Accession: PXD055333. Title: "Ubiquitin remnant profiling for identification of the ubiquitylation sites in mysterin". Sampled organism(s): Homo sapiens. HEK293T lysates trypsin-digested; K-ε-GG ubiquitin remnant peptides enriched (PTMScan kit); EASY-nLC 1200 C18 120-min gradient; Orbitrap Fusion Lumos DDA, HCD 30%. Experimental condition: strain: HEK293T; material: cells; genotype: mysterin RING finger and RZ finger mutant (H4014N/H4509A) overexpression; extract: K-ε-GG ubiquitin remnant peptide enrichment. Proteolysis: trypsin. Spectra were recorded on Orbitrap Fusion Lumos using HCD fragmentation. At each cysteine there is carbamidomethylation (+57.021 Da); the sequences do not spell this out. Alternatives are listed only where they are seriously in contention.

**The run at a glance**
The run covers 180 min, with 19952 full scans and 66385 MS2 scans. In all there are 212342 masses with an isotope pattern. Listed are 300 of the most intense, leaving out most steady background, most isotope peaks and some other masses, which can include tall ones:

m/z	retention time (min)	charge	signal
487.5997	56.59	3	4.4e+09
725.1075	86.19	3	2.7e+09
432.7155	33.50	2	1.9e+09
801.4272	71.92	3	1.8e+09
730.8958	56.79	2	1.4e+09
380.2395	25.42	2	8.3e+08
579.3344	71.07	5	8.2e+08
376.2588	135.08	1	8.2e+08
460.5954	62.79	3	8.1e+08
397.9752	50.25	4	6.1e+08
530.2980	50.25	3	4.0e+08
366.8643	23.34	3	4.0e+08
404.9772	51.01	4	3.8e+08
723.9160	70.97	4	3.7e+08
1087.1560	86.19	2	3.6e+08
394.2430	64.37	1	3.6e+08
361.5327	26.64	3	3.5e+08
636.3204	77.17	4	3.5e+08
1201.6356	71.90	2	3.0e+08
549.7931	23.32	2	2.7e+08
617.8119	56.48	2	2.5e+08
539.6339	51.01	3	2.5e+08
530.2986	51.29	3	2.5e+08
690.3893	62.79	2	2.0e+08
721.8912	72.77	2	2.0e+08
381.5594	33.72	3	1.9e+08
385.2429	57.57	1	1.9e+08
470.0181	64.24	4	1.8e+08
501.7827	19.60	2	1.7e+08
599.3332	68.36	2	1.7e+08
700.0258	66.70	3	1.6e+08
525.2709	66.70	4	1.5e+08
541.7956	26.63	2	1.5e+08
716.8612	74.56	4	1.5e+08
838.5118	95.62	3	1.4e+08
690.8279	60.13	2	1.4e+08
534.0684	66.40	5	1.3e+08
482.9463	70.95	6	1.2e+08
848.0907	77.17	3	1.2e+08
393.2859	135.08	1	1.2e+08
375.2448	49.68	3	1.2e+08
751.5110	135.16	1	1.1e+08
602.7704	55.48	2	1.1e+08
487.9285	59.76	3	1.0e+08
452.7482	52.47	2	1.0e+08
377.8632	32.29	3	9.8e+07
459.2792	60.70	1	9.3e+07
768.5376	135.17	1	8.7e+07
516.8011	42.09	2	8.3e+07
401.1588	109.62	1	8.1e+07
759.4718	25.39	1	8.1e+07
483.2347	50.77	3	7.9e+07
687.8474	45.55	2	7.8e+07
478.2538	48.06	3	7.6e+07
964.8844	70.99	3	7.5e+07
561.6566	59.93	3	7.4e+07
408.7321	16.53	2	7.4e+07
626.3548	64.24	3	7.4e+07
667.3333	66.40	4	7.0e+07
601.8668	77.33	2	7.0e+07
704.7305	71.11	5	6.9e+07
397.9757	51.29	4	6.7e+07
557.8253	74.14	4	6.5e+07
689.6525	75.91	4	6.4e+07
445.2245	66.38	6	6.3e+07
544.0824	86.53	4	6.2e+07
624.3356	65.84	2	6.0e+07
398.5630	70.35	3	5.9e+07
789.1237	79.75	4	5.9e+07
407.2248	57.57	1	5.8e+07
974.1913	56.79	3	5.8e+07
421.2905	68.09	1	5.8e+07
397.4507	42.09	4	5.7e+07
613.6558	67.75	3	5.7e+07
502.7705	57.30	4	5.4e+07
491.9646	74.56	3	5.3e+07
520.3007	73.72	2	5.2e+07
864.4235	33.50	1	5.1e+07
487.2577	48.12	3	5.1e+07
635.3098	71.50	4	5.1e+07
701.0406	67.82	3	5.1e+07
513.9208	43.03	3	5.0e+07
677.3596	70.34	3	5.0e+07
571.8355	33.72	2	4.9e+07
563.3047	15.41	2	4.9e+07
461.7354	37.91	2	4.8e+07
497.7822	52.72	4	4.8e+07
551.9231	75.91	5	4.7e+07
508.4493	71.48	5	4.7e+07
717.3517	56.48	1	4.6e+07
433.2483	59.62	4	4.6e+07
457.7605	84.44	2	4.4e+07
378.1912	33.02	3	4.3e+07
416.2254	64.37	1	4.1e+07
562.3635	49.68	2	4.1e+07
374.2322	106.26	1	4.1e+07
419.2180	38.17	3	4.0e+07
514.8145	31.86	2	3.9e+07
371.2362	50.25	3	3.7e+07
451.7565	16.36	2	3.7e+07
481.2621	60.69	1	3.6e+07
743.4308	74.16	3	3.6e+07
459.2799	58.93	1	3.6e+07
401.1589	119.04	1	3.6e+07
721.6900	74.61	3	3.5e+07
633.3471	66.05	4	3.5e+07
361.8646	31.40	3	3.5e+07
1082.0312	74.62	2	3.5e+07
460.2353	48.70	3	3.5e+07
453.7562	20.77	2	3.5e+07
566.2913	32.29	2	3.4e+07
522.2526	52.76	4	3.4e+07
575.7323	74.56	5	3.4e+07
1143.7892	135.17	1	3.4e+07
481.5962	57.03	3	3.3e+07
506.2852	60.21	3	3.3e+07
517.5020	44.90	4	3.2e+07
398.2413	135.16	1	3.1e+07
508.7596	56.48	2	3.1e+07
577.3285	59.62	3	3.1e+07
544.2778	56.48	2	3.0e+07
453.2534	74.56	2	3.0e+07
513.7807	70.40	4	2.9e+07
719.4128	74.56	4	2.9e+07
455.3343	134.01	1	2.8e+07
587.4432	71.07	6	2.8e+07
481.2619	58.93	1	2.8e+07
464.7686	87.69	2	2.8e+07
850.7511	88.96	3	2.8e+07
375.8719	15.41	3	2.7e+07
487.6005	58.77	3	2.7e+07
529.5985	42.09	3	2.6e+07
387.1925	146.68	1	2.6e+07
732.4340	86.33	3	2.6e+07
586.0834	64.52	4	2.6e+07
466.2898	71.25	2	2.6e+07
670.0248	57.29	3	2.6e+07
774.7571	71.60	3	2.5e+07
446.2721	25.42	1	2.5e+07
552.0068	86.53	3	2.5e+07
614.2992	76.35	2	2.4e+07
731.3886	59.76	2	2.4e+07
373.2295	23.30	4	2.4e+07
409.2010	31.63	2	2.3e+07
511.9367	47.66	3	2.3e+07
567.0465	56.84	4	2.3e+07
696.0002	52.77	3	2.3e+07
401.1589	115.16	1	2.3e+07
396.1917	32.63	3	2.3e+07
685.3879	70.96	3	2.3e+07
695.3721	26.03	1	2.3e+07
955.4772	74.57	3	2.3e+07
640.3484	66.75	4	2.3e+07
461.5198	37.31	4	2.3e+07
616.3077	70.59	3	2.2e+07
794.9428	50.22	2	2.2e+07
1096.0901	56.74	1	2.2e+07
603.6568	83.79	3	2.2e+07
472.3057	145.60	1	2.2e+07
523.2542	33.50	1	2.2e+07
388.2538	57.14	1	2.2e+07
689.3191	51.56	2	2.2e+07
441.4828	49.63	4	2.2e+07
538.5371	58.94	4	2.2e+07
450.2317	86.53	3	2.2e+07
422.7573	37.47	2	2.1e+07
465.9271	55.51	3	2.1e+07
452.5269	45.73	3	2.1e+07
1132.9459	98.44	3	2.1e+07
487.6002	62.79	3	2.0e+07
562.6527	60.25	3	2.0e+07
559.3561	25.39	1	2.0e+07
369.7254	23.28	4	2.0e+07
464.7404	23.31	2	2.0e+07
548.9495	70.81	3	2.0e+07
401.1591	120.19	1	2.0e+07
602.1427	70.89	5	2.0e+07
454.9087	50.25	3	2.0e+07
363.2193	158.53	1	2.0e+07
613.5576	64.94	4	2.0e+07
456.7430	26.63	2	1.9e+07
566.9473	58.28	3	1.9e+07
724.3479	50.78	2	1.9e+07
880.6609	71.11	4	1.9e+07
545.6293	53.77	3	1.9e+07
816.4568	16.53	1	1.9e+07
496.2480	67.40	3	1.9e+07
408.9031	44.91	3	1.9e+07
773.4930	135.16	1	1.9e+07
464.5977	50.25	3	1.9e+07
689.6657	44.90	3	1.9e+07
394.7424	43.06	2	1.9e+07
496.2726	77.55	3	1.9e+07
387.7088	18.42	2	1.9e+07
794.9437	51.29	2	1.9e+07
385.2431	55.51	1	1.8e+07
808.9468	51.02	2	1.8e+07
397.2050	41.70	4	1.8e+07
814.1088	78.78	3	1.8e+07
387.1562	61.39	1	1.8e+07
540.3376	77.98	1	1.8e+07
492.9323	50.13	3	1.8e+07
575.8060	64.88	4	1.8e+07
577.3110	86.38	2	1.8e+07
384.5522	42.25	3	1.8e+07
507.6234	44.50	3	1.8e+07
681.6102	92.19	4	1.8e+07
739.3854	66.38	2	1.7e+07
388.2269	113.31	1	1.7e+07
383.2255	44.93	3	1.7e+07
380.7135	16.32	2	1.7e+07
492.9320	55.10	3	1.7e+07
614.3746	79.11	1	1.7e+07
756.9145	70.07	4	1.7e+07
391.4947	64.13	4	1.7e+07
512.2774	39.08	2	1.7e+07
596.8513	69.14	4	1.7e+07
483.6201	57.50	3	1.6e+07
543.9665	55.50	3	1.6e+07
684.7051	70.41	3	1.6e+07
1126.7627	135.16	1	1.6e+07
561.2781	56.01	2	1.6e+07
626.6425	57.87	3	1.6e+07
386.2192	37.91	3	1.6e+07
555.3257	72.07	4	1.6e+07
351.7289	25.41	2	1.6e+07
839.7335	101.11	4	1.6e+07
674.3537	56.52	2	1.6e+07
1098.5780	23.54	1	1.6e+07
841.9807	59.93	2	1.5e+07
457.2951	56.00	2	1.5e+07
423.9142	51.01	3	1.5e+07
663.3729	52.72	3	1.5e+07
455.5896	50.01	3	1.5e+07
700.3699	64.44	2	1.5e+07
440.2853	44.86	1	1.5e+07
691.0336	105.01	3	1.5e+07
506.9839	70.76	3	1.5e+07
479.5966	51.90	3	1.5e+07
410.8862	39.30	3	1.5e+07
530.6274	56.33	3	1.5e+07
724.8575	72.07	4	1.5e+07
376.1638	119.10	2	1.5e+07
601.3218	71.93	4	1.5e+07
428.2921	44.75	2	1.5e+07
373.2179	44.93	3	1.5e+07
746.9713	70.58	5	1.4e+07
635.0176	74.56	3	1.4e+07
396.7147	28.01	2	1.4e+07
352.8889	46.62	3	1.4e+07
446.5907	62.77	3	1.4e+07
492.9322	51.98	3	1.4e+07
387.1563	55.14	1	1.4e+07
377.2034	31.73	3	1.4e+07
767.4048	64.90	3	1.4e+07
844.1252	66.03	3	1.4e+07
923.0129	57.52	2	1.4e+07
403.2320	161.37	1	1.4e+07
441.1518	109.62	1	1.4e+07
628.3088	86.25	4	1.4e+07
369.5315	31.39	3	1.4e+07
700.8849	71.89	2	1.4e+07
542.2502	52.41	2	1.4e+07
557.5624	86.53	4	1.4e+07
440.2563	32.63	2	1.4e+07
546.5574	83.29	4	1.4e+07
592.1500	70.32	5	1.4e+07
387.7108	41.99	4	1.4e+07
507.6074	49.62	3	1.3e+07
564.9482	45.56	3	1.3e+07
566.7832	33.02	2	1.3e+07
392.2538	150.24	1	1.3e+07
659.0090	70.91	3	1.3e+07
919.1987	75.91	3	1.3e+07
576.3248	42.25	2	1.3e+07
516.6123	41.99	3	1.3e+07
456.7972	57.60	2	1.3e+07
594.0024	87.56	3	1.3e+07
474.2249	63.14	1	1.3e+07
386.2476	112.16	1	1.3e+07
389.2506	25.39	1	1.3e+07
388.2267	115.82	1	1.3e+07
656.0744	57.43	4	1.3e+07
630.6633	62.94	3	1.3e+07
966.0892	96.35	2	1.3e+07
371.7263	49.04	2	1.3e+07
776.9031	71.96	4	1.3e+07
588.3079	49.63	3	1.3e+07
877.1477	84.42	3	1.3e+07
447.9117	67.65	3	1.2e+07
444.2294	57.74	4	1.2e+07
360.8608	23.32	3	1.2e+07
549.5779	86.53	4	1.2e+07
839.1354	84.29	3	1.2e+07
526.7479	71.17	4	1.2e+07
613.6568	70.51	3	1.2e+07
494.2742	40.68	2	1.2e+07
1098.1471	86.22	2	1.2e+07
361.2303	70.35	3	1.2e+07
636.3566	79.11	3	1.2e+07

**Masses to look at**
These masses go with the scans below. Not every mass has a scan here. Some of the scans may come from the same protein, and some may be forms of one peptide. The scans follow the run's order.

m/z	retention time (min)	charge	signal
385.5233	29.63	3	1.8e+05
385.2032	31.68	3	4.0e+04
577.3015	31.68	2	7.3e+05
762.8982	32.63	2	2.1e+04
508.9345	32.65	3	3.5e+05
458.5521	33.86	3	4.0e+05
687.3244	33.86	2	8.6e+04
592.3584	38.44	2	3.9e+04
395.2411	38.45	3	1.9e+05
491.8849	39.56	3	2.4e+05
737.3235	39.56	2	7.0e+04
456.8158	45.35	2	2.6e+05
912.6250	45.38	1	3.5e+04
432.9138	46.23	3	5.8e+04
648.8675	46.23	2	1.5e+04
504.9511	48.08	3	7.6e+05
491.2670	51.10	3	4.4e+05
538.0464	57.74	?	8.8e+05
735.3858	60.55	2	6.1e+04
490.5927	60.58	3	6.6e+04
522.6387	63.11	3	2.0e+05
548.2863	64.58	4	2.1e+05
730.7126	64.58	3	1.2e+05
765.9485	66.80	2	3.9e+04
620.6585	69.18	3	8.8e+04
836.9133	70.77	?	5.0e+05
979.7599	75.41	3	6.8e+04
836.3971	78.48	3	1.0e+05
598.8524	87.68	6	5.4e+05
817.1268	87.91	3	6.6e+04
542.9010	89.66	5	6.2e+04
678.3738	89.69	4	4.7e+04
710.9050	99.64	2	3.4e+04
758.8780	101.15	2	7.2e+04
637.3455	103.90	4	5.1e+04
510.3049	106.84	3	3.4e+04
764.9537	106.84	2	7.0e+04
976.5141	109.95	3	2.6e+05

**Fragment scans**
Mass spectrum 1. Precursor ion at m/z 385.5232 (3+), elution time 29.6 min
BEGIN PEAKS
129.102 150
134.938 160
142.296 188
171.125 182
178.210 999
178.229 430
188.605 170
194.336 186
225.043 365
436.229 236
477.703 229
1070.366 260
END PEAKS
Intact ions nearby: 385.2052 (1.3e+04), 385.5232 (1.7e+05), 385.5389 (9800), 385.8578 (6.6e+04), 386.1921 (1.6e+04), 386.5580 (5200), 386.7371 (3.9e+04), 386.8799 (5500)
Matched peaks:
y3	436.23
Putative peptide: KCGMK[GG]NFR - low, 55%; alternatively something unlisted - low, 45%

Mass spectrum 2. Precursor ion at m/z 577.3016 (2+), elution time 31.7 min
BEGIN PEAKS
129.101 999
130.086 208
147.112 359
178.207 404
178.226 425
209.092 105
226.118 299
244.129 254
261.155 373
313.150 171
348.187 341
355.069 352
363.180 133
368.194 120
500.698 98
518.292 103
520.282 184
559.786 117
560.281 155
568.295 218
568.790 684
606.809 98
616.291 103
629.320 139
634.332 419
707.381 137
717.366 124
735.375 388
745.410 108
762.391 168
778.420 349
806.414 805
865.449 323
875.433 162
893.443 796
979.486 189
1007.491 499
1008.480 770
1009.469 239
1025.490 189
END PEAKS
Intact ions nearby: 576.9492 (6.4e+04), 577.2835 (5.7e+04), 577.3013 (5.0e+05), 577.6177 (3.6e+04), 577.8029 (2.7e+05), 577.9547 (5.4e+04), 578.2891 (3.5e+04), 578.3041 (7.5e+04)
Matched peaks:
y1-H2O	129.10
b7	806.41
b8	893.44
prec-NH3++	568.79
b9	1007.49
b5	634.33
b6	735.38
y2	261.16
y1	147.11
a7	778.42
y3	348.19
a8	865.45
y2-NH3	244.13
prec-H2O++	568.30
y1-NH3	130.09
y9-H2O	979.49
b4	520.28
b8-H2O	875.43
a6	707.38
b6-H2O	717.37
b6++	368.19
Putative peptide: RLSYNTASNK - high, 99%

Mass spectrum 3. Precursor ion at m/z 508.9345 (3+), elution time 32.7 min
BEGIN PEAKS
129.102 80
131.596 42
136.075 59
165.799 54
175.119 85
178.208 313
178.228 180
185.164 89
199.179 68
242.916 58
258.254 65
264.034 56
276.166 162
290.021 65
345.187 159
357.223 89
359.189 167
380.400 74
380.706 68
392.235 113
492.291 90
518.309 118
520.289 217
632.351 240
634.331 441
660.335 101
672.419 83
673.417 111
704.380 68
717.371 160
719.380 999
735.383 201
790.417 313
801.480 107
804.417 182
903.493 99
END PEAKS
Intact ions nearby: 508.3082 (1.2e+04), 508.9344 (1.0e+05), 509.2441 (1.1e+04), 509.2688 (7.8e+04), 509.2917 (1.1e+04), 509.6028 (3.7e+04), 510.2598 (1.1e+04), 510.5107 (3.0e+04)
Relative to scan 2, the neutral mass is about 371.19 Da heavier. The peaks in common include scan 2's b4, b5 and b6. Shifted by that mass: that scan's y1 to 518.31 (y3 here), y2 to 632.35 (y4 here), y3 to 719.38 (y5 here).
Matched peaks:
y5	719.38
b5	634.33
y6	790.42
y4	632.35
b4	520.29
b6	735.38
b6-H2O++	359.19
y2	276.17
b6-H2O	717.37
y3	518.31
a4	492.29
b3	357.22
y1	175.12
imm. Y	136.08
Putative peptide: RLSYNTASNK[GG]TR - high, 99%

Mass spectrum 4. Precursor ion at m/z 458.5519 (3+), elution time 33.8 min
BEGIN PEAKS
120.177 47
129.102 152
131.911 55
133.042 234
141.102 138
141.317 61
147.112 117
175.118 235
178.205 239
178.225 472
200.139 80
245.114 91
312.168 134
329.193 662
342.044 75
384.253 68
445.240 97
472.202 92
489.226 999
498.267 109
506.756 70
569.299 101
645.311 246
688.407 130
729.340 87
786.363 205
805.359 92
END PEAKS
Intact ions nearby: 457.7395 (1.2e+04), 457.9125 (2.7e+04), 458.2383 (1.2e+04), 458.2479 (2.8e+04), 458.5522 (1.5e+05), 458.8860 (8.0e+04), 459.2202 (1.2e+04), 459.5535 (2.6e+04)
Matched peaks:
y4	489.23
y3	329.19
y6	645.31
y1	175.12
imm. C(cam)	133.04
b7	786.36
a2	141.10
y3-NH3	312.17
b4	498.27
b5	569.30
y7	805.36
y4-NH3	472.20
y4++	245.11
b6	729.34
Putative peptide: APK[GG]SACGVCPGR - high, 99%

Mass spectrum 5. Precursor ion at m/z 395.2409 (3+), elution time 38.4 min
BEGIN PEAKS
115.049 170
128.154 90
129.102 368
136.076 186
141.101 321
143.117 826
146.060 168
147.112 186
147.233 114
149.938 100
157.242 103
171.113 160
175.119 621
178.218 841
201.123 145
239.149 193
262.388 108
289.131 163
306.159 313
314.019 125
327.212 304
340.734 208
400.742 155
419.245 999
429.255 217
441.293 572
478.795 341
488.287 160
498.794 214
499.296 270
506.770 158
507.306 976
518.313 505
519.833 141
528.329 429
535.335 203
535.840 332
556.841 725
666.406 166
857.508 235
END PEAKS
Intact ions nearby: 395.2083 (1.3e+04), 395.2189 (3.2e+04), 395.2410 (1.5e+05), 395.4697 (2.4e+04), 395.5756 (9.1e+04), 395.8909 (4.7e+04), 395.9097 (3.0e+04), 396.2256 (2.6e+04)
Matched peaks:
y3	419.25
y7++	507.31
a2	143.12
y8++	556.84
y1	175.12
y4	518.31
y2	306.16
b3	327.21
y7-NH3++ iso1	499.30
y6	857.51
y6++	429.26
y7-NH3++	498.79
b5	666.41
y2-NH3	289.13
b2	171.11
Putative peptide: AVRPK[GG]VLMR - high, 99%

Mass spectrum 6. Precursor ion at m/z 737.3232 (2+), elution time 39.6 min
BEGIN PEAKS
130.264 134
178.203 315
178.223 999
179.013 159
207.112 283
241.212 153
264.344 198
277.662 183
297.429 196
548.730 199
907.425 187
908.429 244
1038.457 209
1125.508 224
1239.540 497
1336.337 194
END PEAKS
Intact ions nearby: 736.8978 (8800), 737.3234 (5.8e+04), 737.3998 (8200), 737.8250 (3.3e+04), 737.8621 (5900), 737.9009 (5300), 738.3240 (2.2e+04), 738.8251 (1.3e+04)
Matched peaks:
y10	1239.54
a2	207.11
y8	1125.51
y7	1038.46
y6	907.43
Putative peptide: AYGGSMCAK[GG]CVR - fairly high, 90%

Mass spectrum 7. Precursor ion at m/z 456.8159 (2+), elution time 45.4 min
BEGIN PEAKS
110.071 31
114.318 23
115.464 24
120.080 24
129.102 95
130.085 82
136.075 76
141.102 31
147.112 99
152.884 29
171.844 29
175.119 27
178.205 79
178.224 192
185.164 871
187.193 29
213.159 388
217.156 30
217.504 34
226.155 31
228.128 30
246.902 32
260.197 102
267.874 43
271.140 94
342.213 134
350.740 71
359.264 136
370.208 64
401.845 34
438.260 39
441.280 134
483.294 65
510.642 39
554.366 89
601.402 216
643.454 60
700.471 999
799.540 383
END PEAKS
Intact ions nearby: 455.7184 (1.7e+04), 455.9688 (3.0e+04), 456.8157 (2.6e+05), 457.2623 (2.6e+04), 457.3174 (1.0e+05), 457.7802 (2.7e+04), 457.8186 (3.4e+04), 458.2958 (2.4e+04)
Matched peaks:
y5	700.47
a2	185.16
b2	213.16
y6	799.54
y4	601.40
y3	359.26
int(VK[GG])	342.21
int(VVK[GG])	441.28
y2	260.20
y1	147.11
y1-H2O	129.10
b4	554.37
y1-NH3	130.09
y5++	350.74
Putative peptide: IVVK[GG]VLK - fairly high, 95%

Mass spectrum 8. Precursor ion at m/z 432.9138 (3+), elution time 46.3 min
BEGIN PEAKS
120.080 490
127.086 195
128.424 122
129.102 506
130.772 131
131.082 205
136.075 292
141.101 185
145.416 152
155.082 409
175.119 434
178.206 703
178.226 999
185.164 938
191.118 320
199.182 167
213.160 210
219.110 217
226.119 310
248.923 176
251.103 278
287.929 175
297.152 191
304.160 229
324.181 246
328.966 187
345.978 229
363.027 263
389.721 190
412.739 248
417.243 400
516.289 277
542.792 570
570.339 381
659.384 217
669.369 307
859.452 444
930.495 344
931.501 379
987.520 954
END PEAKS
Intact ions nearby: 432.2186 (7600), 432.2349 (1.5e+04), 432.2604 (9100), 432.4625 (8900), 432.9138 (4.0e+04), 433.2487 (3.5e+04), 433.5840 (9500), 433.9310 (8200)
Matched peaks:
y8	987.52
a2	185.16
y9++	542.79
y6	859.45
y1	175.12
y3	417.24
y7 iso1	931.50
y7	930.50
int(PGA)	226.12
y2	304.16
y4	659.38
b2	213.16
int(PGAA)	297.15
Putative peptide: VIPGAAEK[GG]IER - high, 99%

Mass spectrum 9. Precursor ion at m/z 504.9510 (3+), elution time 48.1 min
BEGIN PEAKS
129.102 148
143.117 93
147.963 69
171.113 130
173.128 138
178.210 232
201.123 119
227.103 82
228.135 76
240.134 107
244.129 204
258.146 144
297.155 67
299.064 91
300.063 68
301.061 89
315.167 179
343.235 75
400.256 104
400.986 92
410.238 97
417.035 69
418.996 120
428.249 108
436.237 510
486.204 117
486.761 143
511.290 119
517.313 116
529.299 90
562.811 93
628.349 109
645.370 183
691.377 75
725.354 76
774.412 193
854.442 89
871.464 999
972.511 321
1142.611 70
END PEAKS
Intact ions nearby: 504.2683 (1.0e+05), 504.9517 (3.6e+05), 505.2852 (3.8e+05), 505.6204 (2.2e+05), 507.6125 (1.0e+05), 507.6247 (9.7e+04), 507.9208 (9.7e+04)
Matched peaks:
y6	871.46
y6++	436.24
y7	972.51
y5	774.41
y4	645.37
int(SGLG)	315.17
y1-H2O	129.10
b3	258.15
y7++	486.76
a2	173.13
int(GL)	171.11
b2	201.12
y3	517.31
y10++	628.35
b5	428.25
b3-H2O	240.13
a5	400.26
b5-H2O	410.24
int(GL-CO)	143.12
y9-H2O++	562.81
y6-NH3	854.44
int(PE)	227.10
int(GLG)	228.14
int(PEQK[GG]Q)	725.35
y12-H2O++	691.38
y9	1142.61
Putative peptide: ISGLGLTPEQK[GG]QK - fairly high, 85%; alternatively ISGLGLTPEQKQK[GG] - very low, 15%
The fragments leave the site open.

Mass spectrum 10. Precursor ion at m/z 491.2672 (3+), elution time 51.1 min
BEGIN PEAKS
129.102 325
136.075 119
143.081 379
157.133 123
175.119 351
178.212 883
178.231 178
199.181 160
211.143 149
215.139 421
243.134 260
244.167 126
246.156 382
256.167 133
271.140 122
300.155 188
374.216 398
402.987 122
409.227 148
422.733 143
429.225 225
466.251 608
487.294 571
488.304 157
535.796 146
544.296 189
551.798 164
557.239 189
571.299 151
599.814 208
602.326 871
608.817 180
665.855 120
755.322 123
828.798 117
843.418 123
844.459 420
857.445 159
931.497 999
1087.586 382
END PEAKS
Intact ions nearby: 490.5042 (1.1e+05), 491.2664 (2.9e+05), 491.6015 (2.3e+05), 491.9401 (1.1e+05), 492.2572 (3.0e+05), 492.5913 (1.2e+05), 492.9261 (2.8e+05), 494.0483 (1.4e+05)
Matched peaks:
y7	931.50
y5	602.33
y7++	466.25
y4	487.29
int(LE-CO)	215.14
y6	844.46
y3	374.22
y9	1087.59
y2	246.16
b2	143.08
y1	175.12
int(LE)	243.13
y10-H2O++	599.81
y9++	544.30
int(LEG)	300.16
y10++	608.82
y6++	422.73
b3	256.17
Putative peptide: AALEGVSK[GG]DLQAR - high, 99%

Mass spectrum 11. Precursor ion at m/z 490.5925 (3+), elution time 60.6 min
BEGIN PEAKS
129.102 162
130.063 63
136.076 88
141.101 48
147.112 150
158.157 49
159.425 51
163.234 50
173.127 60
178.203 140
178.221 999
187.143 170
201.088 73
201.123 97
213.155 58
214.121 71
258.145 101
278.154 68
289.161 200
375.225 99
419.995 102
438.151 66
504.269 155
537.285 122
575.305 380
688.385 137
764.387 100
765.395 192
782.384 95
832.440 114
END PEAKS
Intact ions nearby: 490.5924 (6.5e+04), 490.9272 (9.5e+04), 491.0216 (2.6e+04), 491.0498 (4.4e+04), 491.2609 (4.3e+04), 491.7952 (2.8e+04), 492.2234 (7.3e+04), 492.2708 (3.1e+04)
Matched peaks:
y5	575.31
y1-H2O	129.10
y4	504.27
y1	147.11
y6	688.39
b3	537.29
y8	832.44
y2-H2O	258.15
b6-H2O	764.39
y3	375.23
b6	782.38
Putative peptide: K[GG]FFTGSLAEVEK - high, 99%

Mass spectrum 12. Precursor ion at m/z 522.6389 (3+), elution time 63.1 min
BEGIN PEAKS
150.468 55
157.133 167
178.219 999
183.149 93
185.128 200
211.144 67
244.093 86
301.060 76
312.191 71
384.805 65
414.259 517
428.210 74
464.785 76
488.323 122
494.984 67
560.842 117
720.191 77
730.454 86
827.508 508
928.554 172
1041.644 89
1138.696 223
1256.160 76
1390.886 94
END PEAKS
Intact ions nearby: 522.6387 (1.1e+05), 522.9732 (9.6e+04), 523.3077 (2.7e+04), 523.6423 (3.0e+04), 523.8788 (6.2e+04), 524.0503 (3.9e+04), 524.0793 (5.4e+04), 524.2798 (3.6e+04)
Matched peaks:
y6++	414.26
y6	827.51
y9	1138.70
b2	185.13
y7	928.55
a2	157.13
y4	488.32
y9-H2O++	560.84
int(PL-CO)	183.15
y8	1041.64
int(DQ)	244.09
y5	730.45
y7++	464.79
b4	428.21
int(PLT)	312.19
int(PL)	211.14
Putative peptide: LADQPLTPK[GG]SILR - high, 99%

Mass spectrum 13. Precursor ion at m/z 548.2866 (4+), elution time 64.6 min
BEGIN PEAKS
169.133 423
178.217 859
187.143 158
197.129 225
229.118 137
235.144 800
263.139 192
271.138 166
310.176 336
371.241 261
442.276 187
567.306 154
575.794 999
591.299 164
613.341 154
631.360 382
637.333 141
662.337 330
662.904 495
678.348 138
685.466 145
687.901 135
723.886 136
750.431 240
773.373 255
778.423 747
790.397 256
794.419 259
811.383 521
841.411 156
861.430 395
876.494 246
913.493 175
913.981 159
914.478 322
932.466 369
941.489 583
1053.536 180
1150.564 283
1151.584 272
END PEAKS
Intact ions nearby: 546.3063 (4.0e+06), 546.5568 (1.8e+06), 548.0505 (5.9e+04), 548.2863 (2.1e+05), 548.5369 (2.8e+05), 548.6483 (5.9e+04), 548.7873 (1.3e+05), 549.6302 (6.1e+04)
Matched peaks:
y9++	575.79
a2	235.14
y7	811.38
b15-NH3++	932.47
y2	310.18
y14++ iso1	914.48
y9	1150.56
int(TIR)	371.24
b2	263.14
y8	1053.54
y14++	913.98
y5	567.31
y6-H2O	678.35
Putative peptide: VYTIRPYFPK[GG]DEASVYK - fairly high, 90%

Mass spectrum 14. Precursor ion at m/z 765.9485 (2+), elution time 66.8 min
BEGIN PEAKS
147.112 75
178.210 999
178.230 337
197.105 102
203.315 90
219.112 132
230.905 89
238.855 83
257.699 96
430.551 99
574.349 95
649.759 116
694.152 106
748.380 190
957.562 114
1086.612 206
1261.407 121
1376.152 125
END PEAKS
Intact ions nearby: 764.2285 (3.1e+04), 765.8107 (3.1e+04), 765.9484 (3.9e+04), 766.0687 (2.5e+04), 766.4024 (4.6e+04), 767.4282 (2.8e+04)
Matched peaks:
y8	1086.61
b2	219.11
y7	957.56
y1	147.11
Putative peptide: AFLIEEQK[GG]IVVK - fairly high, 90%

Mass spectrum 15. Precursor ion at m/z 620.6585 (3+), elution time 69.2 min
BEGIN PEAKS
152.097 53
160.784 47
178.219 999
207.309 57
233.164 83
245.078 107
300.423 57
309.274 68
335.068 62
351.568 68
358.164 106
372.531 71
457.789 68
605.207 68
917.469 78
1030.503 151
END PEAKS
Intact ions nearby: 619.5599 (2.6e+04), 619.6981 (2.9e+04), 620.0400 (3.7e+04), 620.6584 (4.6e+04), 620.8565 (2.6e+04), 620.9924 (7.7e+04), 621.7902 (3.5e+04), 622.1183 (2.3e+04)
Matched peaks: nothing assigned
Putative peptide: unassigned

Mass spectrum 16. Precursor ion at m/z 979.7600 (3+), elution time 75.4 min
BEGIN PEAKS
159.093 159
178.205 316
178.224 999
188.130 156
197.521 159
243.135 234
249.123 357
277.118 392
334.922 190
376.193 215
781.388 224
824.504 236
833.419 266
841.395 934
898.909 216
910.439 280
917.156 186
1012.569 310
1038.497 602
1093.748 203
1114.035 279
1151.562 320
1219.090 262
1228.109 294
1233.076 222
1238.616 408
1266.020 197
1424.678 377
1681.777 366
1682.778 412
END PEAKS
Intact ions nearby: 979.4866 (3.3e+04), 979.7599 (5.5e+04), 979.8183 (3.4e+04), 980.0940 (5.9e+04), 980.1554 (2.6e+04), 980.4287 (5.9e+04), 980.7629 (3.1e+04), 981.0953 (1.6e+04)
Matched peaks:
y12++	841.40
y7	1038.50
y12 iso1	1682.78
y9	1238.62
b2	277.12
y10	1424.68
y12	1681.78
a2	249.12
y8	1151.56
y6	910.44
int(LE)	243.14
y5	781.39
y13++	898.91
y3	376.19
y19-NH3++	1266.02
imm. W	159.09
Putative peptide: EFLESQEDYDPCWSLQEK[GG]YNSR - fairly high, 90%

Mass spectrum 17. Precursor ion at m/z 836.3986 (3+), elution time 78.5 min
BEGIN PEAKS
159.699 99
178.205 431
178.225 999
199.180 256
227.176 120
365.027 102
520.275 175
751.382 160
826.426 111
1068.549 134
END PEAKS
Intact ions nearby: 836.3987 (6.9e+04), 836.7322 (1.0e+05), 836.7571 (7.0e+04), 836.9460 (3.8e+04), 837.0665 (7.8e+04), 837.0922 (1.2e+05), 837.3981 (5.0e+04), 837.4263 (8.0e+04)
Matched peaks:
a2	199.18
y6	751.38
y9	1068.55
b2	227.18
Putative peptide: LLAEMDSQFDSTTGFLGK[GG]TM[Oxidation]GK - low, 55%; alternatively something unlisted - low, 45%

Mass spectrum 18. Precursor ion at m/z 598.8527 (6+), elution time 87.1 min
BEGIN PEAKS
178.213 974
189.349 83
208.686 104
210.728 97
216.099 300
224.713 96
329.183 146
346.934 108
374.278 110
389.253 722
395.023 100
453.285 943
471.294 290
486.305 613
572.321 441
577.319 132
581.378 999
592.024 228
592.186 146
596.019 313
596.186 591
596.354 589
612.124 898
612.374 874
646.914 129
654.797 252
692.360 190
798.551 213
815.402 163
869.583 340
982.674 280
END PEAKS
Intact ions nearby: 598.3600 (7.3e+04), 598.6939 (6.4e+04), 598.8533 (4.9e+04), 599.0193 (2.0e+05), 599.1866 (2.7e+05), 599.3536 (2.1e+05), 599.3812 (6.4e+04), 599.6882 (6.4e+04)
Matched peaks: nothing assigned
Putative peptide: unassigned

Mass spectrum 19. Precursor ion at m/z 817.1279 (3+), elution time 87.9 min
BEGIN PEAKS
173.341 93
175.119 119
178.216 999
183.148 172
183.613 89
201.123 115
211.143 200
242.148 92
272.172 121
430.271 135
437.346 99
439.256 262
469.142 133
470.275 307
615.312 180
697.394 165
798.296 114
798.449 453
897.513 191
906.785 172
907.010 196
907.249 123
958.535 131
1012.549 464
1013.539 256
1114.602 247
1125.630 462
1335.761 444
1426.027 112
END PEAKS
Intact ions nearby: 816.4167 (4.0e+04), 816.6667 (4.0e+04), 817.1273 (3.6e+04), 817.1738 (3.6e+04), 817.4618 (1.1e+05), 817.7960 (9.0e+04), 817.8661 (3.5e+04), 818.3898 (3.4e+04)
Matched peaks:
y9	1012.55
y10	1125.63
y7	798.45
y12	1335.76
y4	470.28
int(PLID)	439.26
b10	1114.60
int(PL)	211.14
y8	897.51
int(PL-CO)	183.15
y6	697.39
y2	272.17
y1	175.12
b2	201.12
Putative peptide: ISSLVK[GG]DASVPLIDVTNLPTPR - fairly high, 90%

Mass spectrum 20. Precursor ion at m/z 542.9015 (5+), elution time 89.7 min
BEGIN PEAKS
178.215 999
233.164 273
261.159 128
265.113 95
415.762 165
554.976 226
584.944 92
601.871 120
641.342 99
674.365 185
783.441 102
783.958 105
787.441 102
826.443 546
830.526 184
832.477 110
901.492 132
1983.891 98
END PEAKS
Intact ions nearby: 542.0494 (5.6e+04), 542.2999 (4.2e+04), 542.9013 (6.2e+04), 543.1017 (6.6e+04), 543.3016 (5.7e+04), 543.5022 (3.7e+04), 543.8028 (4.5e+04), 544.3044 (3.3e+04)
Matched peaks:
y14+++	554.98
b6	674.37
y7++	415.76
b8	901.49
y10++	601.87
y13++	783.44
b7	787.44
Putative peptide: GAFRIEINFPAEYPFKPPKITFK - fairly high, 90%

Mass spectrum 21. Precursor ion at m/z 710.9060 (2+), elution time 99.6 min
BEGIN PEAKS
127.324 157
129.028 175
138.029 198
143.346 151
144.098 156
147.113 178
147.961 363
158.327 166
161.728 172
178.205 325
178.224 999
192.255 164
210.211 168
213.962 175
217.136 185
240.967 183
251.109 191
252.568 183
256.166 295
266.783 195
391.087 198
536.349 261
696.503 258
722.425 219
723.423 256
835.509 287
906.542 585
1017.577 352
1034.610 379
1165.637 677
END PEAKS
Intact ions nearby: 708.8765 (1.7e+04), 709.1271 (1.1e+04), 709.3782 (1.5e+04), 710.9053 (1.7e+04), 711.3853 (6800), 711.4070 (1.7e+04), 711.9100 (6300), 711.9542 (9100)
Matched peaks:
y9	1165.64
y7	906.54
y8	1034.61
y8-NH3	1017.58
b3	256.17
y6	835.51
y4	536.35
y5	722.43
y1	147.11
Putative peptide: AAIMQALWLYIK - high, 99%

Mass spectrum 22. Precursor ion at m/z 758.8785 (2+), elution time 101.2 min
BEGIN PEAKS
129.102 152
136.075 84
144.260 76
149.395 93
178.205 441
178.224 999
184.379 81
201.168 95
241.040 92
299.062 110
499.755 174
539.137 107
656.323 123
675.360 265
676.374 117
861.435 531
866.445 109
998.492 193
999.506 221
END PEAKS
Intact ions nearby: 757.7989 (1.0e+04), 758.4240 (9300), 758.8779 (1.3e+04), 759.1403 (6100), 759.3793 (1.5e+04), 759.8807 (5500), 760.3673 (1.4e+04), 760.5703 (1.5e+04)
Matched peaks:
y6	861.44
y5	675.36
y7	998.49
y7++	499.76
b5	656.32
Putative peptide: [Gln->pyro-Glu]-QFLFHWTVNWR - fairly high, 90%

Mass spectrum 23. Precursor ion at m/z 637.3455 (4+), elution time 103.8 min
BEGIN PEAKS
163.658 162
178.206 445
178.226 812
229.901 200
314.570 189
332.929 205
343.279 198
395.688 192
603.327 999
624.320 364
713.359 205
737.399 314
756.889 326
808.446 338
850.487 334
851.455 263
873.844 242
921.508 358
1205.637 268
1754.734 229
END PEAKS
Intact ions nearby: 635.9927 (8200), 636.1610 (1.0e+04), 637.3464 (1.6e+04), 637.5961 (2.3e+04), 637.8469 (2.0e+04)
Matched peaks:
y4	603.33
b5	624.32
b8	921.51
b7	850.49
y13++	756.89
b6	737.40
y10	1205.64
y6	851.46
y12++	713.36
Putative peptide: MIHELLLALSGYPGSIFTWNKR - fairly high, 90%

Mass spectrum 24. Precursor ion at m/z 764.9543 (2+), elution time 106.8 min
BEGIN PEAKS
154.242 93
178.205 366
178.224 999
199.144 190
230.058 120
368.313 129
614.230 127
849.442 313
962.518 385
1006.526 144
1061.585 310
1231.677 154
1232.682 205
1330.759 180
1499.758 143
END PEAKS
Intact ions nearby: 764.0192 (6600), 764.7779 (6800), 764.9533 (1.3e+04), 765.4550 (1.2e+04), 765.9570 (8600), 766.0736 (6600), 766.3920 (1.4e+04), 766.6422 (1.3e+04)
Matched peaks:
y7	962.52
y6	849.44
y8	1061.59
y10 iso1	1232.68
b2	199.14
y11	1330.76
y10	1231.68
Putative peptide: VVVGIVLWNIFNR - fairly high, 90%

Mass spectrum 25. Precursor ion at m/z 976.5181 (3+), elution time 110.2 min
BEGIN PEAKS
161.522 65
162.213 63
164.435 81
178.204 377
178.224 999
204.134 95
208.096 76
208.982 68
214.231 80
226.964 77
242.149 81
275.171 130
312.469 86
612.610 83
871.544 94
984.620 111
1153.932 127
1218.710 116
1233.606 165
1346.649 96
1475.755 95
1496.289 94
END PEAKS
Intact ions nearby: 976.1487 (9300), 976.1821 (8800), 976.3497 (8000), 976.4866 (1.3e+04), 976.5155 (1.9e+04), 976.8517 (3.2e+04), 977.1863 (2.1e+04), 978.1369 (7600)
Matched peaks:
y3	275.17
y10	1218.71
y8	984.62
b13	1346.65
y2	204.13
y7	871.54
Putative peptide: LPETELGEYSLGGYSISFLK[GG]QLIAGK - low, 60%; alternatively something unlisted - low, 40%

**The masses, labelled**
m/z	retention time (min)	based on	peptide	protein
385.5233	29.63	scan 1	KCGMK[GG]NFR (uncertain)	UBE2L3, if the peptide is right
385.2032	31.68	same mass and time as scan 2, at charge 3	RLSYNTASNK	RPL34
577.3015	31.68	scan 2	RLSYNTASNK	RPL34
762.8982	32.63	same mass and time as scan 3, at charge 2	RLSYNTASNK[GG]TR	RPL34
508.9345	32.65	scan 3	RLSYNTASNK[GG]TR	RPL34
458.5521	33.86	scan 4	APK[GG]SACGVCPGR	RPL34
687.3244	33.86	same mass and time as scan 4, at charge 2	APK[GG]SACGVCPGR	RPL34
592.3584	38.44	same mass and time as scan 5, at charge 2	AVRPK[GG]VLMR	RPL34
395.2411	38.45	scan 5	AVRPK[GG]VLMR	RPL34
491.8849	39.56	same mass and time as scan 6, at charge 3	AYGGSMCAK[GG]CVR	RPL34
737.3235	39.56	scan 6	AYGGSMCAK[GG]CVR	RPL34
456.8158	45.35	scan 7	IVVK[GG]VLK	RPL34 (or a close relative)
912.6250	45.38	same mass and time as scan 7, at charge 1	IVVK[GG]VLK	RPL34 (or a close relative)
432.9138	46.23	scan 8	VIPGAAEK[GG]IER	SEPTIN2
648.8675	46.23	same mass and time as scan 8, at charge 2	VIPGAAEK[GG]IER	SEPTIN2
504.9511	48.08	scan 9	ISGLGLTPEQK[GG]QK (site uncertain)	AIFM1
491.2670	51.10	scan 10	AALEGVSK[GG]DLQAR	TRIM32
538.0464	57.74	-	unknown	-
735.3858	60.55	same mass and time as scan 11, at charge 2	K[GG]FFTGSLAEVEK	TRIM32
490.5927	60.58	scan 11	K[GG]FFTGSLAEVEK	TRIM32
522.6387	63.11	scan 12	LADQPLTPK[GG]SILR	UBL7
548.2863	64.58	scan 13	VYTIRPYFPK[GG]DEASVYK	OGA
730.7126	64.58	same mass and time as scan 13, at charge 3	VYTIRPYFPK[GG]DEASVYK	OGA
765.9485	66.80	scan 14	AFLIEEQK[GG]IVVK	RPL34
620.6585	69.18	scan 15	unknown	-
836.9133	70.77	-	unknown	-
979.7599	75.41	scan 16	EFLESQEDYDPCWSLQEK[GG]YNSR	ARFGAP1
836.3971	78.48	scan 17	LLAEMDSQFDSTTGFLGK[GG]TM[Oxidation]GK (uncertain)	BET1, if the peptide is right
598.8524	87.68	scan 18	unknown	-
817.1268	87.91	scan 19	ISSLVK[GG]DASVPLIDVTNLPTPR	EXOC4
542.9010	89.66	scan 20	GAFRIEINFPAEYPFKPPKITFK	UBE2L3
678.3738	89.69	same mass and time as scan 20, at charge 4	GAFRIEINFPAEYPFKPPKITFK	UBE2L3
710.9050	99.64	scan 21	AAIMQALWLYIK	SMARCD2
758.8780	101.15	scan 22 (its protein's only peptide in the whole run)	[Gln->pyro-Glu]-QFLFHWTVNWR	ALG3 (rests on one peptide)
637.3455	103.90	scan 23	MIHELLLALSGYPGSIFTWNKR	TUBGCP4
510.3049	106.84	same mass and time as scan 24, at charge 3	VVVGIVLWNIFNR	AIFM1
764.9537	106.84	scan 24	VVVGIVLWNIFNR	AIFM1
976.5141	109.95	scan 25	LPETELGEYSLGGYSISFLK[GG]QLIAGK (uncertain)	UBL7, if the peptide is right

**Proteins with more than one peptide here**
- Scans 2, 3, 4, 5, 6, 7 and 14: 7 peptides of Large ribosomal subunit protein eL34 (RPL34, P49207). These scans cover residues 10-21, 41-52, 58-66, 77-88 and 94-108 of its 117 residues. 1 of the peptides could also come from a close relative.
- Scans 9 and 24: 2 peptides of Apoptosis-inducing factor 1, mitochondrial (AIFM1, O95831). These scans cover residues 99-111 and 572-584 of its 613 residues.
- Scans 10 and 11: 2 peptides of E3 ubiquitin-protein ligase TRIM32 (TRIM32, Q13049). These scans cover residues 168-180 and 204-215 of its 653 residues.